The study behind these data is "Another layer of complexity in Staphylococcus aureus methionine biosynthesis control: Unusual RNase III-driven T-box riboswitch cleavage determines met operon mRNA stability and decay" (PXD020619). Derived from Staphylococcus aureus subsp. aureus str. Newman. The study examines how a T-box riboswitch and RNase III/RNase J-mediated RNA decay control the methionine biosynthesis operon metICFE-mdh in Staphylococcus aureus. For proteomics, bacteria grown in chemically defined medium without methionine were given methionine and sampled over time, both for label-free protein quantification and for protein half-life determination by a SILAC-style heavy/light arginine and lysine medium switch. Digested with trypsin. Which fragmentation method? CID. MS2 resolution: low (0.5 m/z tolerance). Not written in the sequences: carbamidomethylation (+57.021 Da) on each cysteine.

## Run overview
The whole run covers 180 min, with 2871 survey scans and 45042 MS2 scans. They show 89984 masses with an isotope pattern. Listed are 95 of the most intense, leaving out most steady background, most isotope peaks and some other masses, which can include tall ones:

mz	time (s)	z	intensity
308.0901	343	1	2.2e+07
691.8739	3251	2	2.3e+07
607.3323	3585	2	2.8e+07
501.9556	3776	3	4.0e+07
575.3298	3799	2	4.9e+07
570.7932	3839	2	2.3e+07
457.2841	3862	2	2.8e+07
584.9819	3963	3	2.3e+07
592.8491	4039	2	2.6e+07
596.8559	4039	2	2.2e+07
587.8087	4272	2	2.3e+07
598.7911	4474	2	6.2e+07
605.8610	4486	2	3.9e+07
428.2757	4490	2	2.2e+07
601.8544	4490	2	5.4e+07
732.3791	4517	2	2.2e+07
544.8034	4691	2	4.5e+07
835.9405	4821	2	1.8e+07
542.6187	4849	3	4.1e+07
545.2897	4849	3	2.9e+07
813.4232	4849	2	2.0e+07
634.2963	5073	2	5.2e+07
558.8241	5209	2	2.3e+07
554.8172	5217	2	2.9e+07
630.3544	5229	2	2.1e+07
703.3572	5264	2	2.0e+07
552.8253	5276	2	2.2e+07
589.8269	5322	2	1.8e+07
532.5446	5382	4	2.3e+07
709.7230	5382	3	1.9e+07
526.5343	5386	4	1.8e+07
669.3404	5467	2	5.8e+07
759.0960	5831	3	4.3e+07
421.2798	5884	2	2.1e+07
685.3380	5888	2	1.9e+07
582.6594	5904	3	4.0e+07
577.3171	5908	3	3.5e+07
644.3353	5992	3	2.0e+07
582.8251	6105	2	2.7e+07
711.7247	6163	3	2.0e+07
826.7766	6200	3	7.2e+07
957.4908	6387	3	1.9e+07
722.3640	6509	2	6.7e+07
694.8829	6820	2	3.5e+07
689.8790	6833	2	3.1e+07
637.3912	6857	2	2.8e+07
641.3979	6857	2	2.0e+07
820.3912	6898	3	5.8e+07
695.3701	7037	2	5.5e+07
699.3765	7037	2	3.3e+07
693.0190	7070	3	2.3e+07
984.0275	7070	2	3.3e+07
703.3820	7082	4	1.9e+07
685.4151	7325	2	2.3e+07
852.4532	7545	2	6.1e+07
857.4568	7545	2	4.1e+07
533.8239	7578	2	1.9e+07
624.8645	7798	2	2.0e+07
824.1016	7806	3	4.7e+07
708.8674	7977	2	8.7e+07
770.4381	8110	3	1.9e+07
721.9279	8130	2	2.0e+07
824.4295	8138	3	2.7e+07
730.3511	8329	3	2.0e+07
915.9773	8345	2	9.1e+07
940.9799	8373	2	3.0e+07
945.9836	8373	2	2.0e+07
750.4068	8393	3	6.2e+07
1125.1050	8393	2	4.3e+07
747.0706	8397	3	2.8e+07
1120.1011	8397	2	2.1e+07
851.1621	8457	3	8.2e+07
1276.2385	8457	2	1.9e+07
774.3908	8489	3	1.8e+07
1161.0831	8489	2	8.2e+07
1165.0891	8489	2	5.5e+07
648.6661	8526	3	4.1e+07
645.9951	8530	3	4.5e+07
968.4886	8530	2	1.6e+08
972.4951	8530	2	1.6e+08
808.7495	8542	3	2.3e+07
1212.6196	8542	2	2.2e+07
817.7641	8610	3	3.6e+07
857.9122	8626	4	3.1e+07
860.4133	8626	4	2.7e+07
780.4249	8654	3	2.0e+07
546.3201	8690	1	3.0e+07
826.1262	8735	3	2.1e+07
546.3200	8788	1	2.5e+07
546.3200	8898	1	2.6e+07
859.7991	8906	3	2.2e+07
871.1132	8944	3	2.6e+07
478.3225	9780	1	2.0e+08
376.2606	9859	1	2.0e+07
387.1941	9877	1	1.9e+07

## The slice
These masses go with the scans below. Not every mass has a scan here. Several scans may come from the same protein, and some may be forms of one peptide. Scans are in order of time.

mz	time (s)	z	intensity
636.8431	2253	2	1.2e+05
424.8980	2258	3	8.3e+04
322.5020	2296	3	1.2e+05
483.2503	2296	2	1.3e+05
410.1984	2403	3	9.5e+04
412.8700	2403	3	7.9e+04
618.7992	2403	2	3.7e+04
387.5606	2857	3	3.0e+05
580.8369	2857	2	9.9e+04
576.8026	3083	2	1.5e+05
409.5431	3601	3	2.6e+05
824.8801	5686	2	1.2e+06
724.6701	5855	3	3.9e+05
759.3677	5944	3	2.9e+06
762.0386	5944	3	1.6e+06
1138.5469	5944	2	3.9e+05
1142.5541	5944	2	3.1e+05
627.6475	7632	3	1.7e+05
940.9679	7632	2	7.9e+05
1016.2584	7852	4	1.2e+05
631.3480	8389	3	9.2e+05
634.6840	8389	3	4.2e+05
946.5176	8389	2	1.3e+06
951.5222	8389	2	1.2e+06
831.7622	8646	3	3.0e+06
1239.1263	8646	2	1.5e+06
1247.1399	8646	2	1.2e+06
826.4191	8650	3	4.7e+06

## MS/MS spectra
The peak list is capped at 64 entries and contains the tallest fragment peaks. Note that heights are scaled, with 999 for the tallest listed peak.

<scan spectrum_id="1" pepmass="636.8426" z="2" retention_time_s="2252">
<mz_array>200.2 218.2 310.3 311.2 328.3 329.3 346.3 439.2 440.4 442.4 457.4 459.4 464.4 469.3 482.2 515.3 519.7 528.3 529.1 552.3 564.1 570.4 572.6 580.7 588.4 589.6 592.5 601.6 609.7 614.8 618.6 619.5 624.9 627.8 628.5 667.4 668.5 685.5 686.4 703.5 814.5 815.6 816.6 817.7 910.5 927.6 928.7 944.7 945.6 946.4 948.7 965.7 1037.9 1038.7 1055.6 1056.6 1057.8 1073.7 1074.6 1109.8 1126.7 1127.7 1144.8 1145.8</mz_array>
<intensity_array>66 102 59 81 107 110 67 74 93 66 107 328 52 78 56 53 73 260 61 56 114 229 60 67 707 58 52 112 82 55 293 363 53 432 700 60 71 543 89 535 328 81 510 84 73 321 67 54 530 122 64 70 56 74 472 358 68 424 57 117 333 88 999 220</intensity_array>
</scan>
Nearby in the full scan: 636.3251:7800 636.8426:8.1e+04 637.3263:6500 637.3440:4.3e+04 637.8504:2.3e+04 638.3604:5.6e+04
Peptide matches:
  KAQELDELQAK 99%
Protein: Glutamyl-tRNA(Gln) amidotransferase subunit A (gatA, A6QIC8)
Ions assigned:
218.2 → y2
346.3 → y3
459.4 → y4
588.4 → y5
703.5 → y6
816.6 → y7
945.6 → y8
1073.7 → y9
1144.8 → y10
328.3 → b3
457.4 → b4
570.4 → b5
685.5 → b6
814.5 → b7
927.6 → b8
1055.6 → b9
1126.7 → b10
329.3 → y3-NH3
442.4 → y4-NH3
310.3 → b3-H2O
311.2 → b3-NH3
439.2 → b4-H2O
440.4 → b4-NH3
552.3 → b5-H2O
667.4 → b6-H2O
668.5 → b6-NH3
910.5 → b8-NH3
1038.7 → b9-NH3
528.3 → b9^2 or y9-H2O^2
564.1 → b10^2 or y10-H2O^2
627.8 → parent-H2O^2
589.6 → y5+i
815.6 → b7+i
817.7 → y7+i
928.7 → b8+i
946.4 → y8+i
1056.6 → b9+i
1074.6 → y9+i
1127.7 → b10+i
1145.8 → y10+i

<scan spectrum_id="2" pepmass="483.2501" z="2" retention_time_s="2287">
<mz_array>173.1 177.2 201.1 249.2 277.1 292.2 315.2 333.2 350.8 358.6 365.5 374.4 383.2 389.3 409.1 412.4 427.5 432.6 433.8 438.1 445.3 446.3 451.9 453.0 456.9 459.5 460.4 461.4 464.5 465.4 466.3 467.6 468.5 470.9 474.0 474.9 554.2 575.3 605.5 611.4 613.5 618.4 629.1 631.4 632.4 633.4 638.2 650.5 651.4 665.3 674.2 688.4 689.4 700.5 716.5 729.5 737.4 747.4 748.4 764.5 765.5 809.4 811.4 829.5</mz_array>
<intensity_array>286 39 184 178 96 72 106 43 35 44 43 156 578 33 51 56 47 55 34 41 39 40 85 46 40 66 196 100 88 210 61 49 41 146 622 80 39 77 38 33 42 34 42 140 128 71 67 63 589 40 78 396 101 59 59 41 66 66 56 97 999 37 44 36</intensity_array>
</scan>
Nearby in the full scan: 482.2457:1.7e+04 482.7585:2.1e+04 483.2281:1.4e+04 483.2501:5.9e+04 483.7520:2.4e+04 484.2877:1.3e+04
Peptide matches:
  TVNPFDHK[+8.0142] 99%
Protein: Glutamyl-tRNA(Gln) amidotransferase subunit A (gatA, A6QIC8)
Ions assigned:
292.2 → y2
554.2 → y4
651.4 → y5
765.5 → y6
383.2 → y6^2
201.1 → b2
315.2 → b3
674.2 → b6
811.4 → b7
389.3 → y3-H2O
747.4 → y6-H2O
374.4 → y6-H2O^2
173.1 → a2
474.0 → parent-H2O^2

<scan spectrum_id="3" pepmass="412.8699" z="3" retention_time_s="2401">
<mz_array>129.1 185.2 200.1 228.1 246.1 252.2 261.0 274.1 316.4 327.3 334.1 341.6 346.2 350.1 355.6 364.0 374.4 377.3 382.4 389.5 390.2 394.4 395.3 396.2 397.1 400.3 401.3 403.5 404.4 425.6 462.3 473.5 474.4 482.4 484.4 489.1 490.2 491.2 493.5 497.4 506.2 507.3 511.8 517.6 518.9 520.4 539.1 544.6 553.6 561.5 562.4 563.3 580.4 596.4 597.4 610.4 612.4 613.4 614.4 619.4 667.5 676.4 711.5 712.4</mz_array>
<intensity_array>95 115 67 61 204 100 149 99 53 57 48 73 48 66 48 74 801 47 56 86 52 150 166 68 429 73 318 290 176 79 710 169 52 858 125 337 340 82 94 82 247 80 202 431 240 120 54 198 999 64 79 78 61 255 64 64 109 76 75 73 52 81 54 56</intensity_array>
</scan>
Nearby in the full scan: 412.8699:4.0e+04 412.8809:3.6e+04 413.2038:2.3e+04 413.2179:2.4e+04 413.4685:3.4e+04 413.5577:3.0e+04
Peptide matches:
  CILSNEMHPK[+8.0142] 98%
Protein: DNA-binding protein (ylxR, W8TU12)
Ions assigned:
252.2 → y2
389.5 → y3
520.4 → y4
382.4 → y6^2
482.4 → y8^2
274.1 → b2
493.5 → b8^2
484.4 → b8-H2O^2
246.1 → a2

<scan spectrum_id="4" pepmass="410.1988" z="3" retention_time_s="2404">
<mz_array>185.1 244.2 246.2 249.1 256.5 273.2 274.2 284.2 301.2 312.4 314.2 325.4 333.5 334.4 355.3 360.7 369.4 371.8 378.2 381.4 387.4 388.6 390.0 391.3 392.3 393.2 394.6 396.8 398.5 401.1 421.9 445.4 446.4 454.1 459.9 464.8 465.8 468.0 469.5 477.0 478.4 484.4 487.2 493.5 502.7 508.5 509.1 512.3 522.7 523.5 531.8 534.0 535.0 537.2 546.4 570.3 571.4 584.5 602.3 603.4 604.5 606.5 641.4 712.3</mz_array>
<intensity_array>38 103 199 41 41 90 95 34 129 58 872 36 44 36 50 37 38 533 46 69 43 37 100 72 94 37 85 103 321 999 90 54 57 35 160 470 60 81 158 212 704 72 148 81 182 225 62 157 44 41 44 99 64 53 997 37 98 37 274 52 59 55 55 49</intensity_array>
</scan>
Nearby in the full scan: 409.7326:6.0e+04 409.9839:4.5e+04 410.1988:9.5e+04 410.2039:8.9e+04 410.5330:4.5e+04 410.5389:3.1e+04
Relative to scan 3, the neutral mass is about 8.01 Da lighter. The peaks in common include that scan's b2 and b8^2. Moved by the same mass, divided by the ion's charge: that scan's y2 to 244.2, y3 to 381.4, y4 to 512.3, y8^2 to 478.4.
Peptide matches:
  CILSNEMHPK 99%
Protein: DNA-binding protein (ylxR, W8TU12)
Ions assigned:
244.2 → y2
381.4 → y3
512.3 → y4
641.4 → y5
421.9 → y7^2
478.4 → y8^2
274.2 → b2
387.4 → b3
493.5 → b8^2
246.2 → a2

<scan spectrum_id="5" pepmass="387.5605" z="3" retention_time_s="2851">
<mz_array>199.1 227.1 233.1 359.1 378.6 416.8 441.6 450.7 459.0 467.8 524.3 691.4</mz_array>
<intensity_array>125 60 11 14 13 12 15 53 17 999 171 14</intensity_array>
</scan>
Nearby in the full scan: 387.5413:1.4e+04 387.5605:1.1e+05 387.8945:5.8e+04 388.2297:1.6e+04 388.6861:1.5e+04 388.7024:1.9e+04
Peptide matches:
  LIYREEIPK 90%
Protein: DNA-binding protein (ylxR, W8TU12)
Ions assigned:
467.8 → y7^2
524.3 → y8^2
199.1 → a2

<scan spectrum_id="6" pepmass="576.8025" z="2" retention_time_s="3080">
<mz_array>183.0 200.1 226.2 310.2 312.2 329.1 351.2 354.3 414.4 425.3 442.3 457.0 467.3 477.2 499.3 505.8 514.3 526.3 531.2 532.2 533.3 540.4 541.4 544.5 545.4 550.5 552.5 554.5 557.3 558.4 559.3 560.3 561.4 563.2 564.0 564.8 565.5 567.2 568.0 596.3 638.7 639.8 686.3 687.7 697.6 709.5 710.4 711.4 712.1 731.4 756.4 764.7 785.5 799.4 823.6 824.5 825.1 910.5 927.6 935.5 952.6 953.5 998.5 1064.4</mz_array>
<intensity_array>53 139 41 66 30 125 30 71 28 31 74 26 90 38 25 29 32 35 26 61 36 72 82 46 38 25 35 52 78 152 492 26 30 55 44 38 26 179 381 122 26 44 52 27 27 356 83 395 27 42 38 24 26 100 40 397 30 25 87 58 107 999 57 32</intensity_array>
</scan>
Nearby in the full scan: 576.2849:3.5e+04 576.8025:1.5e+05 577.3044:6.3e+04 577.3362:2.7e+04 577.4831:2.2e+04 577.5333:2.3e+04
Peptide matches:
  AQELDELQAK[+8.0142] 99%
Protein: Glutamyl-tRNA(Gln) amidotransferase subunit A (gatA, A6QIC8)
Ions assigned:
226.2 → y2
354.3 → y3
467.3 → y4
596.3 → y5
711.4 → y6
824.5 → y7
953.5 → y8
477.2 → y8^2
541.4 → y9^2
200.1 → b2
329.1 → b3
442.3 → b4
557.3 → b5
686.3 → b6
799.4 → b7
927.6 → b8
998.5 → b9
935.5 → y8-H2O
183.0 → b2-NH3
312.2 → b3-NH3
425.3 → b4-NH3
910.5 → b8-NH3
568.0 → parent-H2O^2

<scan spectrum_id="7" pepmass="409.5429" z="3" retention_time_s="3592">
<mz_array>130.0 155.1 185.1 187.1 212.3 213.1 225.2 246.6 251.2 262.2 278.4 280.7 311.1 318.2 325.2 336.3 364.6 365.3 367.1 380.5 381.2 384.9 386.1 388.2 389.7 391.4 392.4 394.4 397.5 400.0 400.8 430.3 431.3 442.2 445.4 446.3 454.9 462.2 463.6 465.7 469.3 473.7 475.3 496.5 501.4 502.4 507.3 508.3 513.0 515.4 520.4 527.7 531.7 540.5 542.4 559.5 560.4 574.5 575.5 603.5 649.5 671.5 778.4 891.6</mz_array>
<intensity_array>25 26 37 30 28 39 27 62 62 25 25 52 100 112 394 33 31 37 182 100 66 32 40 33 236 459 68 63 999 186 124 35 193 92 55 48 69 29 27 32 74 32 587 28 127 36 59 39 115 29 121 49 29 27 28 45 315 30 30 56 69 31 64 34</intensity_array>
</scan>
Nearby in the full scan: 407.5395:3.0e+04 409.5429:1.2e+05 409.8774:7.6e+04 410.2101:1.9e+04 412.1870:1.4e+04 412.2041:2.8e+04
Peptide matches:
  EAHSLEELYK[+8.0142] 99%
Protein: Glutamyl-tRNA(Gln) amidotransferase subunit A (gatA, A6QIC8)
Ions assigned:
155.1 → y1
318.2 → y2
431.3 → y3
560.4 → y4
445.4 → y7^2
520.4 → b5-H2O
325.2 → b6-H2O^2
389.7 → b7-H2O^2

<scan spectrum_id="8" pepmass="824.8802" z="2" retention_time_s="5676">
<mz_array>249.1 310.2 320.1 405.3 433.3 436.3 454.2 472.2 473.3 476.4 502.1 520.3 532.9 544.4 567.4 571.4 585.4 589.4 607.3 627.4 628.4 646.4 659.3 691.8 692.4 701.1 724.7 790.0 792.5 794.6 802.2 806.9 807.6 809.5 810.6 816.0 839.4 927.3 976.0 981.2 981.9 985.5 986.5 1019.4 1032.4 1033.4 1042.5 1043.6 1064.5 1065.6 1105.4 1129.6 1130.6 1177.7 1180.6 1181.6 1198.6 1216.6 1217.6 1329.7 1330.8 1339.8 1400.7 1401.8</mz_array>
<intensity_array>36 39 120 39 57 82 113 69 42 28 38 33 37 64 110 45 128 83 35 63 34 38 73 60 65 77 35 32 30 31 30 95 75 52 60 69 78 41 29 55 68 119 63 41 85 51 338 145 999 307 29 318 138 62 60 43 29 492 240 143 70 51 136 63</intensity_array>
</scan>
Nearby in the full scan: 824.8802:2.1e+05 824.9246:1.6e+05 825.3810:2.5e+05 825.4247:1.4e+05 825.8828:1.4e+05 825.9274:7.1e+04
Peptide matches:
  TFALSSGYYDAYYK 99%
Protein: Glutamyl-tRNA(Gln) amidotransferase subunit A (gatA, A6QIC8)
Ions assigned:
310.2 → y2
473.3 → y3
544.4 → y4
659.3 → y5
985.5 → y7
1042.5 → y8
1129.6 → y9
1216.6 → y10
1329.7 → y11
1400.7 → y12
701.1 → y12^2
249.1 → b2
320.1 → b3
433.3 → b4
520.3 → b5
607.3 → b6
1339.8 → b12
1198.6 → y10-H2O
589.4 → b6-H2O
646.4 → b7-H2O
809.5 → b8-H2O
405.3 → a4
816.0 → parent-H2O^2
986.5 → y7+i
1043.6 → y8+i
1130.6 → y9+i
1217.6 → y10+i
1330.8 → y11+i
1401.8 → y12+i

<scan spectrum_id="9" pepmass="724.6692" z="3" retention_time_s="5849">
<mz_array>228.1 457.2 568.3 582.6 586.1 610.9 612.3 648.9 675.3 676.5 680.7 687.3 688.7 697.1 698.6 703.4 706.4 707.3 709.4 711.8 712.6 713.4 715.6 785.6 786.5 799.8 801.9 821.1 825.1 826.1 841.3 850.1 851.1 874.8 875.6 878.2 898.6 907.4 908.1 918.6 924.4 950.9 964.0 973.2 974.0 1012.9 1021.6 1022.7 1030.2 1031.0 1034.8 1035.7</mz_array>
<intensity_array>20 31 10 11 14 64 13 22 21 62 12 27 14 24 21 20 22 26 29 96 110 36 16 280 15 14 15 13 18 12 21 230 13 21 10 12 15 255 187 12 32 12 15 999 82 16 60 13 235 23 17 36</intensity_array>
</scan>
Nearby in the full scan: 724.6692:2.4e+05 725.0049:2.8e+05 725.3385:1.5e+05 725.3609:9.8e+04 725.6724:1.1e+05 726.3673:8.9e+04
Peptide matches:
  LNMDEFAMGGSTETSYFK[+8.0142]K[+8.0142] 99%
Protein: Glutamyl-tRNA(Gln) amidotransferase subunit A (gatA, A6QIC8)
Ions assigned:
610.9 → y11^2
676.5 → y12^2
711.8 → y13^2
785.6 → y14^2
850.1 → y15^2
907.4 → y16^2
973.2 → y17^2
1030.2 → y18^2
687.3 → y18^3
457.2 → b4-NH3
924.4 → a8

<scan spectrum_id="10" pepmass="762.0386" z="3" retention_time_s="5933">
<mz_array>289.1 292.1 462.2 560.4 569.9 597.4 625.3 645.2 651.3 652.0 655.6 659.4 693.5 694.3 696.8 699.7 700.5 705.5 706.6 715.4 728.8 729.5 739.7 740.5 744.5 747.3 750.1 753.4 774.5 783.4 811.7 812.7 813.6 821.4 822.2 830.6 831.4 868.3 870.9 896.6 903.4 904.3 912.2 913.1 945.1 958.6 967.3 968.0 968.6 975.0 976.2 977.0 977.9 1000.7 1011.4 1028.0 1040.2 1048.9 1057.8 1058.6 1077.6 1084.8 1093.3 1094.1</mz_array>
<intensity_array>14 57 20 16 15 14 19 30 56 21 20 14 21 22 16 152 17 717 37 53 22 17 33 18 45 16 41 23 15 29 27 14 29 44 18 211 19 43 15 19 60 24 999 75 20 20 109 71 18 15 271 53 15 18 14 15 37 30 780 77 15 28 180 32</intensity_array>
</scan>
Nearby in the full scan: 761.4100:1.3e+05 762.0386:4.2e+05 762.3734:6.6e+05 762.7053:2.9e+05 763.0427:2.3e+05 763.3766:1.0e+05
Peptide matches:
  VAYQYETQYNLHDVYEK[+8.0142]L 99%
Protein: Glutamyl-tRNA(Gln) amidotransferase subunit A (gatA, A6QIC8)
Ions assigned:
715.4 → y11^2
830.6 → y13^2
912.2 → y14^2
976.2 → y15^2
1057.8 → y16^2
705.5 → y16^3
1093.3 → y17^2
462.2 → b4
813.6 → b13^2
699.7 → y16-H2O^3 or y16-NH3^3
967.3 → y15-H2O^2 or y15-NH3^2

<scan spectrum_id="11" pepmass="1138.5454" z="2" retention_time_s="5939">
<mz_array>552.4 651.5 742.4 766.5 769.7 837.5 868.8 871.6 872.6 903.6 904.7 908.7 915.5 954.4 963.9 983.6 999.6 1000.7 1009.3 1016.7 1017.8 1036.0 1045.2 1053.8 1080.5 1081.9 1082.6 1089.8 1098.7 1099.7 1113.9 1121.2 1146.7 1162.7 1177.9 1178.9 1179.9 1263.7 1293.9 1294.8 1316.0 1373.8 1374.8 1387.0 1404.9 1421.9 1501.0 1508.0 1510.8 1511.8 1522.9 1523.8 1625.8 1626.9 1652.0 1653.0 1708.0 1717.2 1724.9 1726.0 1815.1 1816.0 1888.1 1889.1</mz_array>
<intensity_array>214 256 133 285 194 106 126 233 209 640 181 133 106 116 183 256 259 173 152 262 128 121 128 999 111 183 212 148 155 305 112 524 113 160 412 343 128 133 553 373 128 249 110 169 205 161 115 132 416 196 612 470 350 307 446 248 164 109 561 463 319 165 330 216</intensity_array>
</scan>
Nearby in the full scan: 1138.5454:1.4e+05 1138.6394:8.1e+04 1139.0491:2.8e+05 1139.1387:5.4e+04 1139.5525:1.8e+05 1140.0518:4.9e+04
Peptide matches:
  VAYQYETQYNLHDVYEKL 99%
Protein: Glutamyl-tRNA(Gln) amidotransferase subunit A (gatA, A6QIC8)
Ions assigned:
552.4 → y4
651.5 → y5
766.5 → y6
903.6 → y7
1016.7 → y8
1293.9 → y10
1421.9 → y11
1522.9 → y12
1652.0 → y13
1815.1 → y14
1053.8 → y16^2
983.6 → b8
1146.7 → b9
1373.8 → b11
1510.8 → b12
1625.8 → b13
1724.9 → b14
1888.1 → b15
1009.3 → b16^2
999.6 → y8-NH3
1404.9 → y11-NH3
837.5 → b7-H2O
904.7 → y7+i
1000.7 → y8-NH3+i
1017.8 → y8+i
1294.8 → y10+i
1374.8 → b11+i
1511.8 → b12+i
1523.8 → y12+i
1626.9 → b13+i
1653.0 → y13+i
1726.0 → b14+i
1816.0 → y14+i
1889.1 → b15+i

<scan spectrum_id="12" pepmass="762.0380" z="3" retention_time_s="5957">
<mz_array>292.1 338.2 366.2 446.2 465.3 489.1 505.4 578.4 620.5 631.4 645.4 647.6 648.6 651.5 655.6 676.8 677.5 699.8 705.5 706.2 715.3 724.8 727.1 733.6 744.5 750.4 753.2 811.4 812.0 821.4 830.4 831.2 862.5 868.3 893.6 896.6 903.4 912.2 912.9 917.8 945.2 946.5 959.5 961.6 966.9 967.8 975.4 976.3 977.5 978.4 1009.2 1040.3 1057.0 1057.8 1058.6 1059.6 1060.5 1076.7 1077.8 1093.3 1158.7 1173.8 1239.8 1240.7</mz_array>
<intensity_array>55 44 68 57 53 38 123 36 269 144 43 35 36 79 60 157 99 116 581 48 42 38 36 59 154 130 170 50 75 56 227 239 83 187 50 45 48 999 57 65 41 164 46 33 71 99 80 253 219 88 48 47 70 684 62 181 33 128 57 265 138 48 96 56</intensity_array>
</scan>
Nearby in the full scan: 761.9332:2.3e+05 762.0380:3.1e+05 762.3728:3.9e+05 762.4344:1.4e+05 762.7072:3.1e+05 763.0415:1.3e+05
Same precursor as scan 10 and at about the same time. Recurring here: scan 10's y13^2, y14^2, y15^2, y16^2, y16^3 and y17^2.
Peptide matches:
  VAYQYETQYNLHDVYEK[+8.0142]L 99%
Protein: Glutamyl-tRNA(Gln) amidotransferase subunit A (gatA, A6QIC8)
Ions assigned:
651.5 → y10^2
830.4 → y13^2
912.2 → y14^2
976.3 → y15^2
1057.8 → y16^2
705.5 → y16^3
1093.3 → y17^2
1009.2 → b16^2

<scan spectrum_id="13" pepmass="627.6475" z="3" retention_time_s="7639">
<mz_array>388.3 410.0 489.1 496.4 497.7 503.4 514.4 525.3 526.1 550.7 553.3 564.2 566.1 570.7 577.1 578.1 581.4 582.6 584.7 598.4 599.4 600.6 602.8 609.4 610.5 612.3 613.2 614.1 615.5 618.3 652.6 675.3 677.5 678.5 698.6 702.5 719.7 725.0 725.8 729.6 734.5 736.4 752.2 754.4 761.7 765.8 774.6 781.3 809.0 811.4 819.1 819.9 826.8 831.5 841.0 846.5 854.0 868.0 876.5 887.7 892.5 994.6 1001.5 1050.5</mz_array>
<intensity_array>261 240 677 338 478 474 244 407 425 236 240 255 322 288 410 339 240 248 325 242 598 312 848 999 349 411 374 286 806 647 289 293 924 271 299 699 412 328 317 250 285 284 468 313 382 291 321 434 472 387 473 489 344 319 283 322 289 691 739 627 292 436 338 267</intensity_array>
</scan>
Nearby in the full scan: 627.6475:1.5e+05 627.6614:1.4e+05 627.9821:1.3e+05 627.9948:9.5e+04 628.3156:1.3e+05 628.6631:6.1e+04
Peptide matches:
  MLEGFVPIYESTVMEK[+8.0142] 99%
Protein: Glutamyl-tRNA(Gln) amidotransferase subunit A (gatA, A6QIC8)
Ions assigned:
514.4 → y4
615.5 → y5
702.5 → y6
831.5 → y7
994.6 → y8
652.6 → y11^2
754.4 → y13^2
819.1 → y14^2
677.5 → b6
887.7 → b8
526.1 → b9^2
598.4 → y5-NH3
581.4 → b10-H2O^2
678.5 → b6+i

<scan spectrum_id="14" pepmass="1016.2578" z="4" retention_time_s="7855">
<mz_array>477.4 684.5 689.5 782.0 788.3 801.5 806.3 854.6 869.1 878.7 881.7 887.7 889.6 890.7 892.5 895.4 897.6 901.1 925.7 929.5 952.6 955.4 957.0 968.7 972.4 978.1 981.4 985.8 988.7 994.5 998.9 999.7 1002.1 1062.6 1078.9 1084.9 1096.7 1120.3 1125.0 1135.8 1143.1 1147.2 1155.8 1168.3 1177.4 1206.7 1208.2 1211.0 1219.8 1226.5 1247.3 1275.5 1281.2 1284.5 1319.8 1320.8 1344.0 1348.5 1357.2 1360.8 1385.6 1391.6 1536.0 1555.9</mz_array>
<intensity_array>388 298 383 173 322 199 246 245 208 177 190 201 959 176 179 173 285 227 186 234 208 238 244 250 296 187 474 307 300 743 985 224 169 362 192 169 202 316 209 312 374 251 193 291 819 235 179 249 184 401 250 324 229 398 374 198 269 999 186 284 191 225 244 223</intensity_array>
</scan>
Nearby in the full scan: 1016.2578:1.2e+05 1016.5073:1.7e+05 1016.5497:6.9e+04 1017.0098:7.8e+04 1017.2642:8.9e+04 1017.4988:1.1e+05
Peptide matches:
  NVKDNAIVLEAISGADVNDSTSAPVDDVDFTSEIGKDIK 90%
Protein: Glutamyl-tRNA(Gln) amidotransferase subunit A (gatA, A6QIC8)
Ions assigned:
889.6 → y8
968.7 → y18^2
1062.6 → y20^2
1120.3 → y21^2
1177.4 → y22^2
1226.5 → y23^2
1284.5 → y24^2
1319.8 → y25^2
1348.5 → y26^2
1391.6 → y27^2
854.6 → b8
1096.7 → b10
684.5 → b13^2
806.3 → b16^2
1143.1 → b23^2
972.4 → y9-H2O
890.7 → y8+i

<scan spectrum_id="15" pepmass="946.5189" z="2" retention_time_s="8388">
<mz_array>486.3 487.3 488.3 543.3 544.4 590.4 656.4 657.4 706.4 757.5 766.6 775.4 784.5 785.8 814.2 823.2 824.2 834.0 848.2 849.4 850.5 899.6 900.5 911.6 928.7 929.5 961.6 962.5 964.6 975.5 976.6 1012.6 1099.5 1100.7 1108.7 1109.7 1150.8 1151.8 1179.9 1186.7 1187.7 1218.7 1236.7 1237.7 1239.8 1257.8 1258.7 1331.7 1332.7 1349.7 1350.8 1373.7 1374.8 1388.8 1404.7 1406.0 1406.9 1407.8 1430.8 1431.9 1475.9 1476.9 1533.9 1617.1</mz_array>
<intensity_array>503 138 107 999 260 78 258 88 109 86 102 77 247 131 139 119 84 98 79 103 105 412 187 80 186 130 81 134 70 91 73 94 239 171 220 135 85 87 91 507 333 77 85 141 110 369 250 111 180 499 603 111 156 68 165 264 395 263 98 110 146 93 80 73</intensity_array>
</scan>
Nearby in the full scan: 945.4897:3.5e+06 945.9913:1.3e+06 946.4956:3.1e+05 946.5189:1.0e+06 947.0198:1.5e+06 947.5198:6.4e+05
Peptide matches:
  FGLVAFASSLDQIGPLTR 99%
Protein: Glutamyl-tRNA(Gln) amidotransferase subunit A (gatA, A6QIC8)
Ions assigned:
486.3 → y4
543.3 → y5
656.4 → y6
784.5 → y7
899.6 → y8
1012.6 → y9
1099.5 → y10
1186.7 → y11
1257.8 → y12
1404.7 → y13
1475.9 → y14
488.3 → b5
706.4 → b7
1108.7 → b11
1236.7 → b12
1349.7 → b13
1406.9 → b14
766.6 → y7-H2O
775.4 → b8-H2O
975.5 → b10-H2O
1218.7 → b12-H2O
1331.7 → b13-H2O
1332.7 → b13-NH3
1388.8 → b14-H2O
487.3 → y4+i
544.4 → y5+i
657.4 → y6+i
900.5 → y8+i
1100.7 → y10+i
1109.7 → b11+i
1187.7 → y11+i
1258.7 → y12+i
1407.8 → b14+i
1476.9 → y14+i

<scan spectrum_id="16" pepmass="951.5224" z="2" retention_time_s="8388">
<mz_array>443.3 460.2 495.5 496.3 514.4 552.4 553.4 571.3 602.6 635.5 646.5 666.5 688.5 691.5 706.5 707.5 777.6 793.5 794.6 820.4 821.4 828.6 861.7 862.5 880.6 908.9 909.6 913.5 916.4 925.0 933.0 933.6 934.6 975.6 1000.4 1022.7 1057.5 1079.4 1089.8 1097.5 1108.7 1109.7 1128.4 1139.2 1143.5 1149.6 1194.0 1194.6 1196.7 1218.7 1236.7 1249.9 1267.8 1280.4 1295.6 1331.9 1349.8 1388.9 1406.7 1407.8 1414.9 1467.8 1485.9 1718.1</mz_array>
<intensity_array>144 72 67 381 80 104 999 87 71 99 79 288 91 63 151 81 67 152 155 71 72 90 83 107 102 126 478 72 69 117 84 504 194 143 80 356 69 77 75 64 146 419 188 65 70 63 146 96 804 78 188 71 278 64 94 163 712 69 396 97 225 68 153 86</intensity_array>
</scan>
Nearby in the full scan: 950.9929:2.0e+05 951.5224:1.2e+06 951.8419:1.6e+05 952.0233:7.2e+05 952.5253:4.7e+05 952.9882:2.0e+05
Against scan 15, the neutral mass is about 10.01 Da heavier. Shared peaks include that scan's b7, b11, b12, b13 and b14. Shifted by that mass: that scan's y4 to 496.3, y5 to 553.4, y6 to 666.5, y7 to 794.6, y8 to 909.6.
Peptide matches:
  FGLVAFASSLDQIGPLTR[+10.0083] 99%
Protein: Glutamyl-tRNA(Gln) amidotransferase subunit A (gatA, A6QIC8)
Ions assigned:
496.3 → y4
553.4 → y5
666.5 → y6
794.6 → y7
909.6 → y8
1022.7 → y9
1109.7 → y10
1196.7 → y11
1267.8 → y12
1414.9 → y13
1485.9 → y14
635.5 → b6
706.5 → b7
793.5 → b8
880.6 → b9
1108.7 → b11
1236.7 → b12
1349.8 → b13
1406.7 → b14
1718.1 → b17
777.6 → y7-NH3
1249.9 → y12-H2O
1467.8 → y14-H2O
688.5 → b7-H2O
862.5 → b9-H2O
975.6 → b10-H2O
1218.7 → b12-H2O
1388.9 → b14-H2O
460.2 → a5
707.5 → b7+i
1407.8 → b14+i

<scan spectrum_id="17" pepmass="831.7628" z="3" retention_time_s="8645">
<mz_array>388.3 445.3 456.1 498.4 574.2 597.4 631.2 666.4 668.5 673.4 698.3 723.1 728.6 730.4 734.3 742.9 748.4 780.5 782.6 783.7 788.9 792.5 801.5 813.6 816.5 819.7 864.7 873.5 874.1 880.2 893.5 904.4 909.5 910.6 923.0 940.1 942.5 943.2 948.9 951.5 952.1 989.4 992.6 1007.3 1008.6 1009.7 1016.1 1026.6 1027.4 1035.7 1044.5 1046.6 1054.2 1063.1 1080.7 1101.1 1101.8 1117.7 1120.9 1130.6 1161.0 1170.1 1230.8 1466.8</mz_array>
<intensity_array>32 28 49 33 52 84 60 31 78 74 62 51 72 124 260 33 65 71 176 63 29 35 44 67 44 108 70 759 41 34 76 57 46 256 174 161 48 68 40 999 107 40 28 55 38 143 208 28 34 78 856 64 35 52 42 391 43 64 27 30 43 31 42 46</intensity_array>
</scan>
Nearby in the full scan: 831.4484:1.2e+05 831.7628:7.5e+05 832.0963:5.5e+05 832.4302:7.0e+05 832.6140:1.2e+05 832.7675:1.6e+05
Peptide matches:
  EYLGEGVADDVK[+8.0142]EAVQNAVETLK[+8.0142] 99%
Protein: Glutamyl-tRNA(Gln) amidotransferase subunit A (gatA, A6QIC8)
Ions assigned:
498.4 → y4
597.4 → y5
668.5 → y6
782.6 → y7
910.6 → y8
1009.7 → y9
1080.7 → y10
673.4 → y12^2
723.1 → y13^2
780.5 → y14^2
873.5 → y16^2
923.0 → y17^2
951.5 → y18^2
1016.1 → y19^2
1044.5 → y20^2
1101.1 → y21^2
792.5 → b15^2
1063.1 → b20^2
1170.1 → b22^2
893.5 → y8-NH3
388.3 → b3-H2O
730.4 → b7-H2O
801.5 → b8-H2O
1130.6 → b11-H2O
1466.8 → b14-H2O
940.1 → b18-H2O^2
783.7 → y7+i

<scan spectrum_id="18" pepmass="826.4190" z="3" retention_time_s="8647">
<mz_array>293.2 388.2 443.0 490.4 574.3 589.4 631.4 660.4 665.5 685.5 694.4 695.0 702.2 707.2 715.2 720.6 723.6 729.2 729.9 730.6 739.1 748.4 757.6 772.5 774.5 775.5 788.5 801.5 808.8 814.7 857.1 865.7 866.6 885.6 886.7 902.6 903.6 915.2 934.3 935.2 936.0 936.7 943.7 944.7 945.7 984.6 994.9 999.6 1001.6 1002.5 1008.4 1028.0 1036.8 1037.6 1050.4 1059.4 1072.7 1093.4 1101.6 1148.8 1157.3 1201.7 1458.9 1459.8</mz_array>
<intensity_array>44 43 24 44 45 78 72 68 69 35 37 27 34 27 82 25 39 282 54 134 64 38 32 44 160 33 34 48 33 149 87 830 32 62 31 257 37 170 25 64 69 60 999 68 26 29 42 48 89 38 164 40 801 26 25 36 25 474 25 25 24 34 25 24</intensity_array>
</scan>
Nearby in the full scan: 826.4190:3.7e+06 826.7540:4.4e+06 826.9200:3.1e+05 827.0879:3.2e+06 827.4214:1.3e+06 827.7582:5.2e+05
Compared with scan 17, the neutral mass is about 16.03 Da lighter. Shifted by that mass, divided by the ion's charge: that scan's y12^2 to 665.5, y13^2 to 715.2, y14^2 to 772.5, y16^2 to 865.7, y17^2 to 915.2.
Peptide matches:
  EYLGEGVADDVKEAVQNAVETLK 99%
Protein: Glutamyl-tRNA(Gln) amidotransferase subunit A (gatA, A6QIC8)
Ions assigned:
490.4 → y4
589.4 → y5
660.4 → y6
774.5 → y7
902.6 → y8
1001.6 → y9
1072.7 → y10
1201.7 → y11
665.5 → y12^2
715.2 → y13^2
772.5 → y14^2
865.7 → y16^2
915.2 → y17^2
943.7 → y18^2
1008.4 → y19^2
1036.8 → y20^2
1093.4 → y21^2
729.2 → y21^3
293.2 → b2
748.4 → b7
739.1 → b14^2
788.5 → b15^2
885.6 → y8-NH3
984.6 → y9-NH3
857.1 → y16-NH3^2
574.3 → b5-H2O
631.4 → b6-H2O
801.5 → b8-H2O
729.9 → b14-H2O^2
775.5 → y7+i
886.7 → y8-NH3+i
903.6 → y8+i
1002.5 → y9+i

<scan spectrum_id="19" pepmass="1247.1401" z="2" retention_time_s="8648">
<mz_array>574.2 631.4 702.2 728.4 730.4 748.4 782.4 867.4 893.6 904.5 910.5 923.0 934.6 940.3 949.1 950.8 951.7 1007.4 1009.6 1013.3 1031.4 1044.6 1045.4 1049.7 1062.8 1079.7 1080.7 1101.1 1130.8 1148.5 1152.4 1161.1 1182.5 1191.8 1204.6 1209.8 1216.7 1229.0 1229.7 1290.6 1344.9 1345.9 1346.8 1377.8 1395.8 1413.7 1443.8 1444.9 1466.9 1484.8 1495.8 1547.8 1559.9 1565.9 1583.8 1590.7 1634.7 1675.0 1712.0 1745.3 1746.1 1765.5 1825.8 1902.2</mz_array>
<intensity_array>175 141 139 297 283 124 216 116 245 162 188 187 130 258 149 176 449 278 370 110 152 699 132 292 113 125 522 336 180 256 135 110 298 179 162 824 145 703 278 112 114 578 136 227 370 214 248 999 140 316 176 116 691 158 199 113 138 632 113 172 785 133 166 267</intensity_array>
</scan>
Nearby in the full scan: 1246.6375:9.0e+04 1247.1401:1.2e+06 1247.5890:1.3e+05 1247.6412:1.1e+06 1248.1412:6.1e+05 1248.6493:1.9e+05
The same neutral mass as scan 17, in a different charge state and at about the same time. Recurring here: scan 17's y8, y9, y10, y18^2, y20^2 and y21^2.
Peptide matches:
  EYLGEGVADDVK[+8.0142]EAVQNAVETLK[+8.0142] 99%
Protein: Glutamyl-tRNA(Gln) amidotransferase subunit A (gatA, A6QIC8)
Ions assigned:
910.5 → y8
1009.6 → y9
1080.7 → y10
1209.8 → y11
1345.9 → y12
1444.9 → y13
1559.9 → y14
1675.0 → y15
1746.1 → y16
1902.2 → y18
951.7 → y18^2
1044.6 → y20^2
1101.1 → y21^2
748.4 → b7
934.6 → b9
1049.7 → b10
1148.5 → b11
1413.7 → b13
1484.8 → b14
1583.8 → b15
1712.0 → b16
949.1 → b18^2
893.6 → y8-NH3
1191.8 → y11-H2O
631.4 → b6-H2O
730.4 → b7-H2O
1395.8 → b13-H2O
1466.9 → b14-H2O
1565.9 → b15-H2O
1346.8 → y12+i

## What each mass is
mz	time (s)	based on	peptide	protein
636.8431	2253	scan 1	KAQELDELQAK	gatA
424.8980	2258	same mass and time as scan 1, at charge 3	KAQELDELQAK	gatA
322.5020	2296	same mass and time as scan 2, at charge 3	TVNPFDHK[+8.0142]	gatA
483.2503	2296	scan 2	TVNPFDHK[+8.0142]	gatA
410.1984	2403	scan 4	CILSNEMHPK	ylxR
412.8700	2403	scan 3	CILSNEMHPK[+8.0142]	ylxR
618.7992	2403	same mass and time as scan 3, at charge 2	CILSNEMHPK[+8.0142]	ylxR
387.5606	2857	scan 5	LIYREEIPK	ylxR
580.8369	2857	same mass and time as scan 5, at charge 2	LIYREEIPK	ylxR
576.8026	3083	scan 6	AQELDELQAK[+8.0142]	gatA
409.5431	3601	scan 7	EAHSLEELYK[+8.0142]	gatA
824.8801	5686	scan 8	TFALSSGYYDAYYK	gatA
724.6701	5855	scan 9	LNMDEFAMGGSTETSYFK[+8.0142]K[+8.0142]	gatA
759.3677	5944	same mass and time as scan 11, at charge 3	VAYQYETQYNLHDVYEKL	gatA
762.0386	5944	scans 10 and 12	VAYQYETQYNLHDVYEK[+8.0142]L	gatA
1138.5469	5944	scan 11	VAYQYETQYNLHDVYEKL	gatA
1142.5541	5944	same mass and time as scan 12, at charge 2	VAYQYETQYNLHDVYEK[+8.0142]L	gatA
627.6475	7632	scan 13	MLEGFVPIYESTVMEK[+8.0142]	gatA
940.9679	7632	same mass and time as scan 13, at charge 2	MLEGFVPIYESTVMEK[+8.0142]	gatA
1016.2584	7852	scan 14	NVKDNAIVLEAISGADVNDSTSAPVDDVDFTSEIGKDIK	gatA
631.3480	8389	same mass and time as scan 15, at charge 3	FGLVAFASSLDQIGPLTR	gatA
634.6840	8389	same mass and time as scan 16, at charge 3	FGLVAFASSLDQIGPLTR[+10.0083]	gatA
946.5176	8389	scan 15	FGLVAFASSLDQIGPLTR	gatA
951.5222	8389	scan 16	FGLVAFASSLDQIGPLTR[+10.0083]	gatA
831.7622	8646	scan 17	EYLGEGVADDVK[+8.0142]EAVQNAVETLK[+8.0142]	gatA
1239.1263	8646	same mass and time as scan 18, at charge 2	EYLGEGVADDVKEAVQNAVETLK	gatA
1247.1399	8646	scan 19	EYLGEGVADDVK[+8.0142]EAVQNAVETLK[+8.0142]	gatA
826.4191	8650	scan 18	EYLGEGVADDVKEAVQNAVETLK	gatA

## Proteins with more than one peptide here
- Scans 1, 2, 6, 7, 8, 9, 10, 11, 12, 13, 14, 15, 16, 17, 18 and 19: 11 peptides of Glutamyl-tRNA(Gln) amidotransferase subunit A (gatA, A6QIC8). These scans cover residues 54-64, 95-110, 122-148, 201-257, 266-288, 335-344, 363-376 and 468-485 of its 485 residues.
- Scans 3, 4 and 5: 2 peptides of DNA-binding protein (ylxR, W8TU12). These scans cover residues 11-20 and 86-94 of its 94 residues.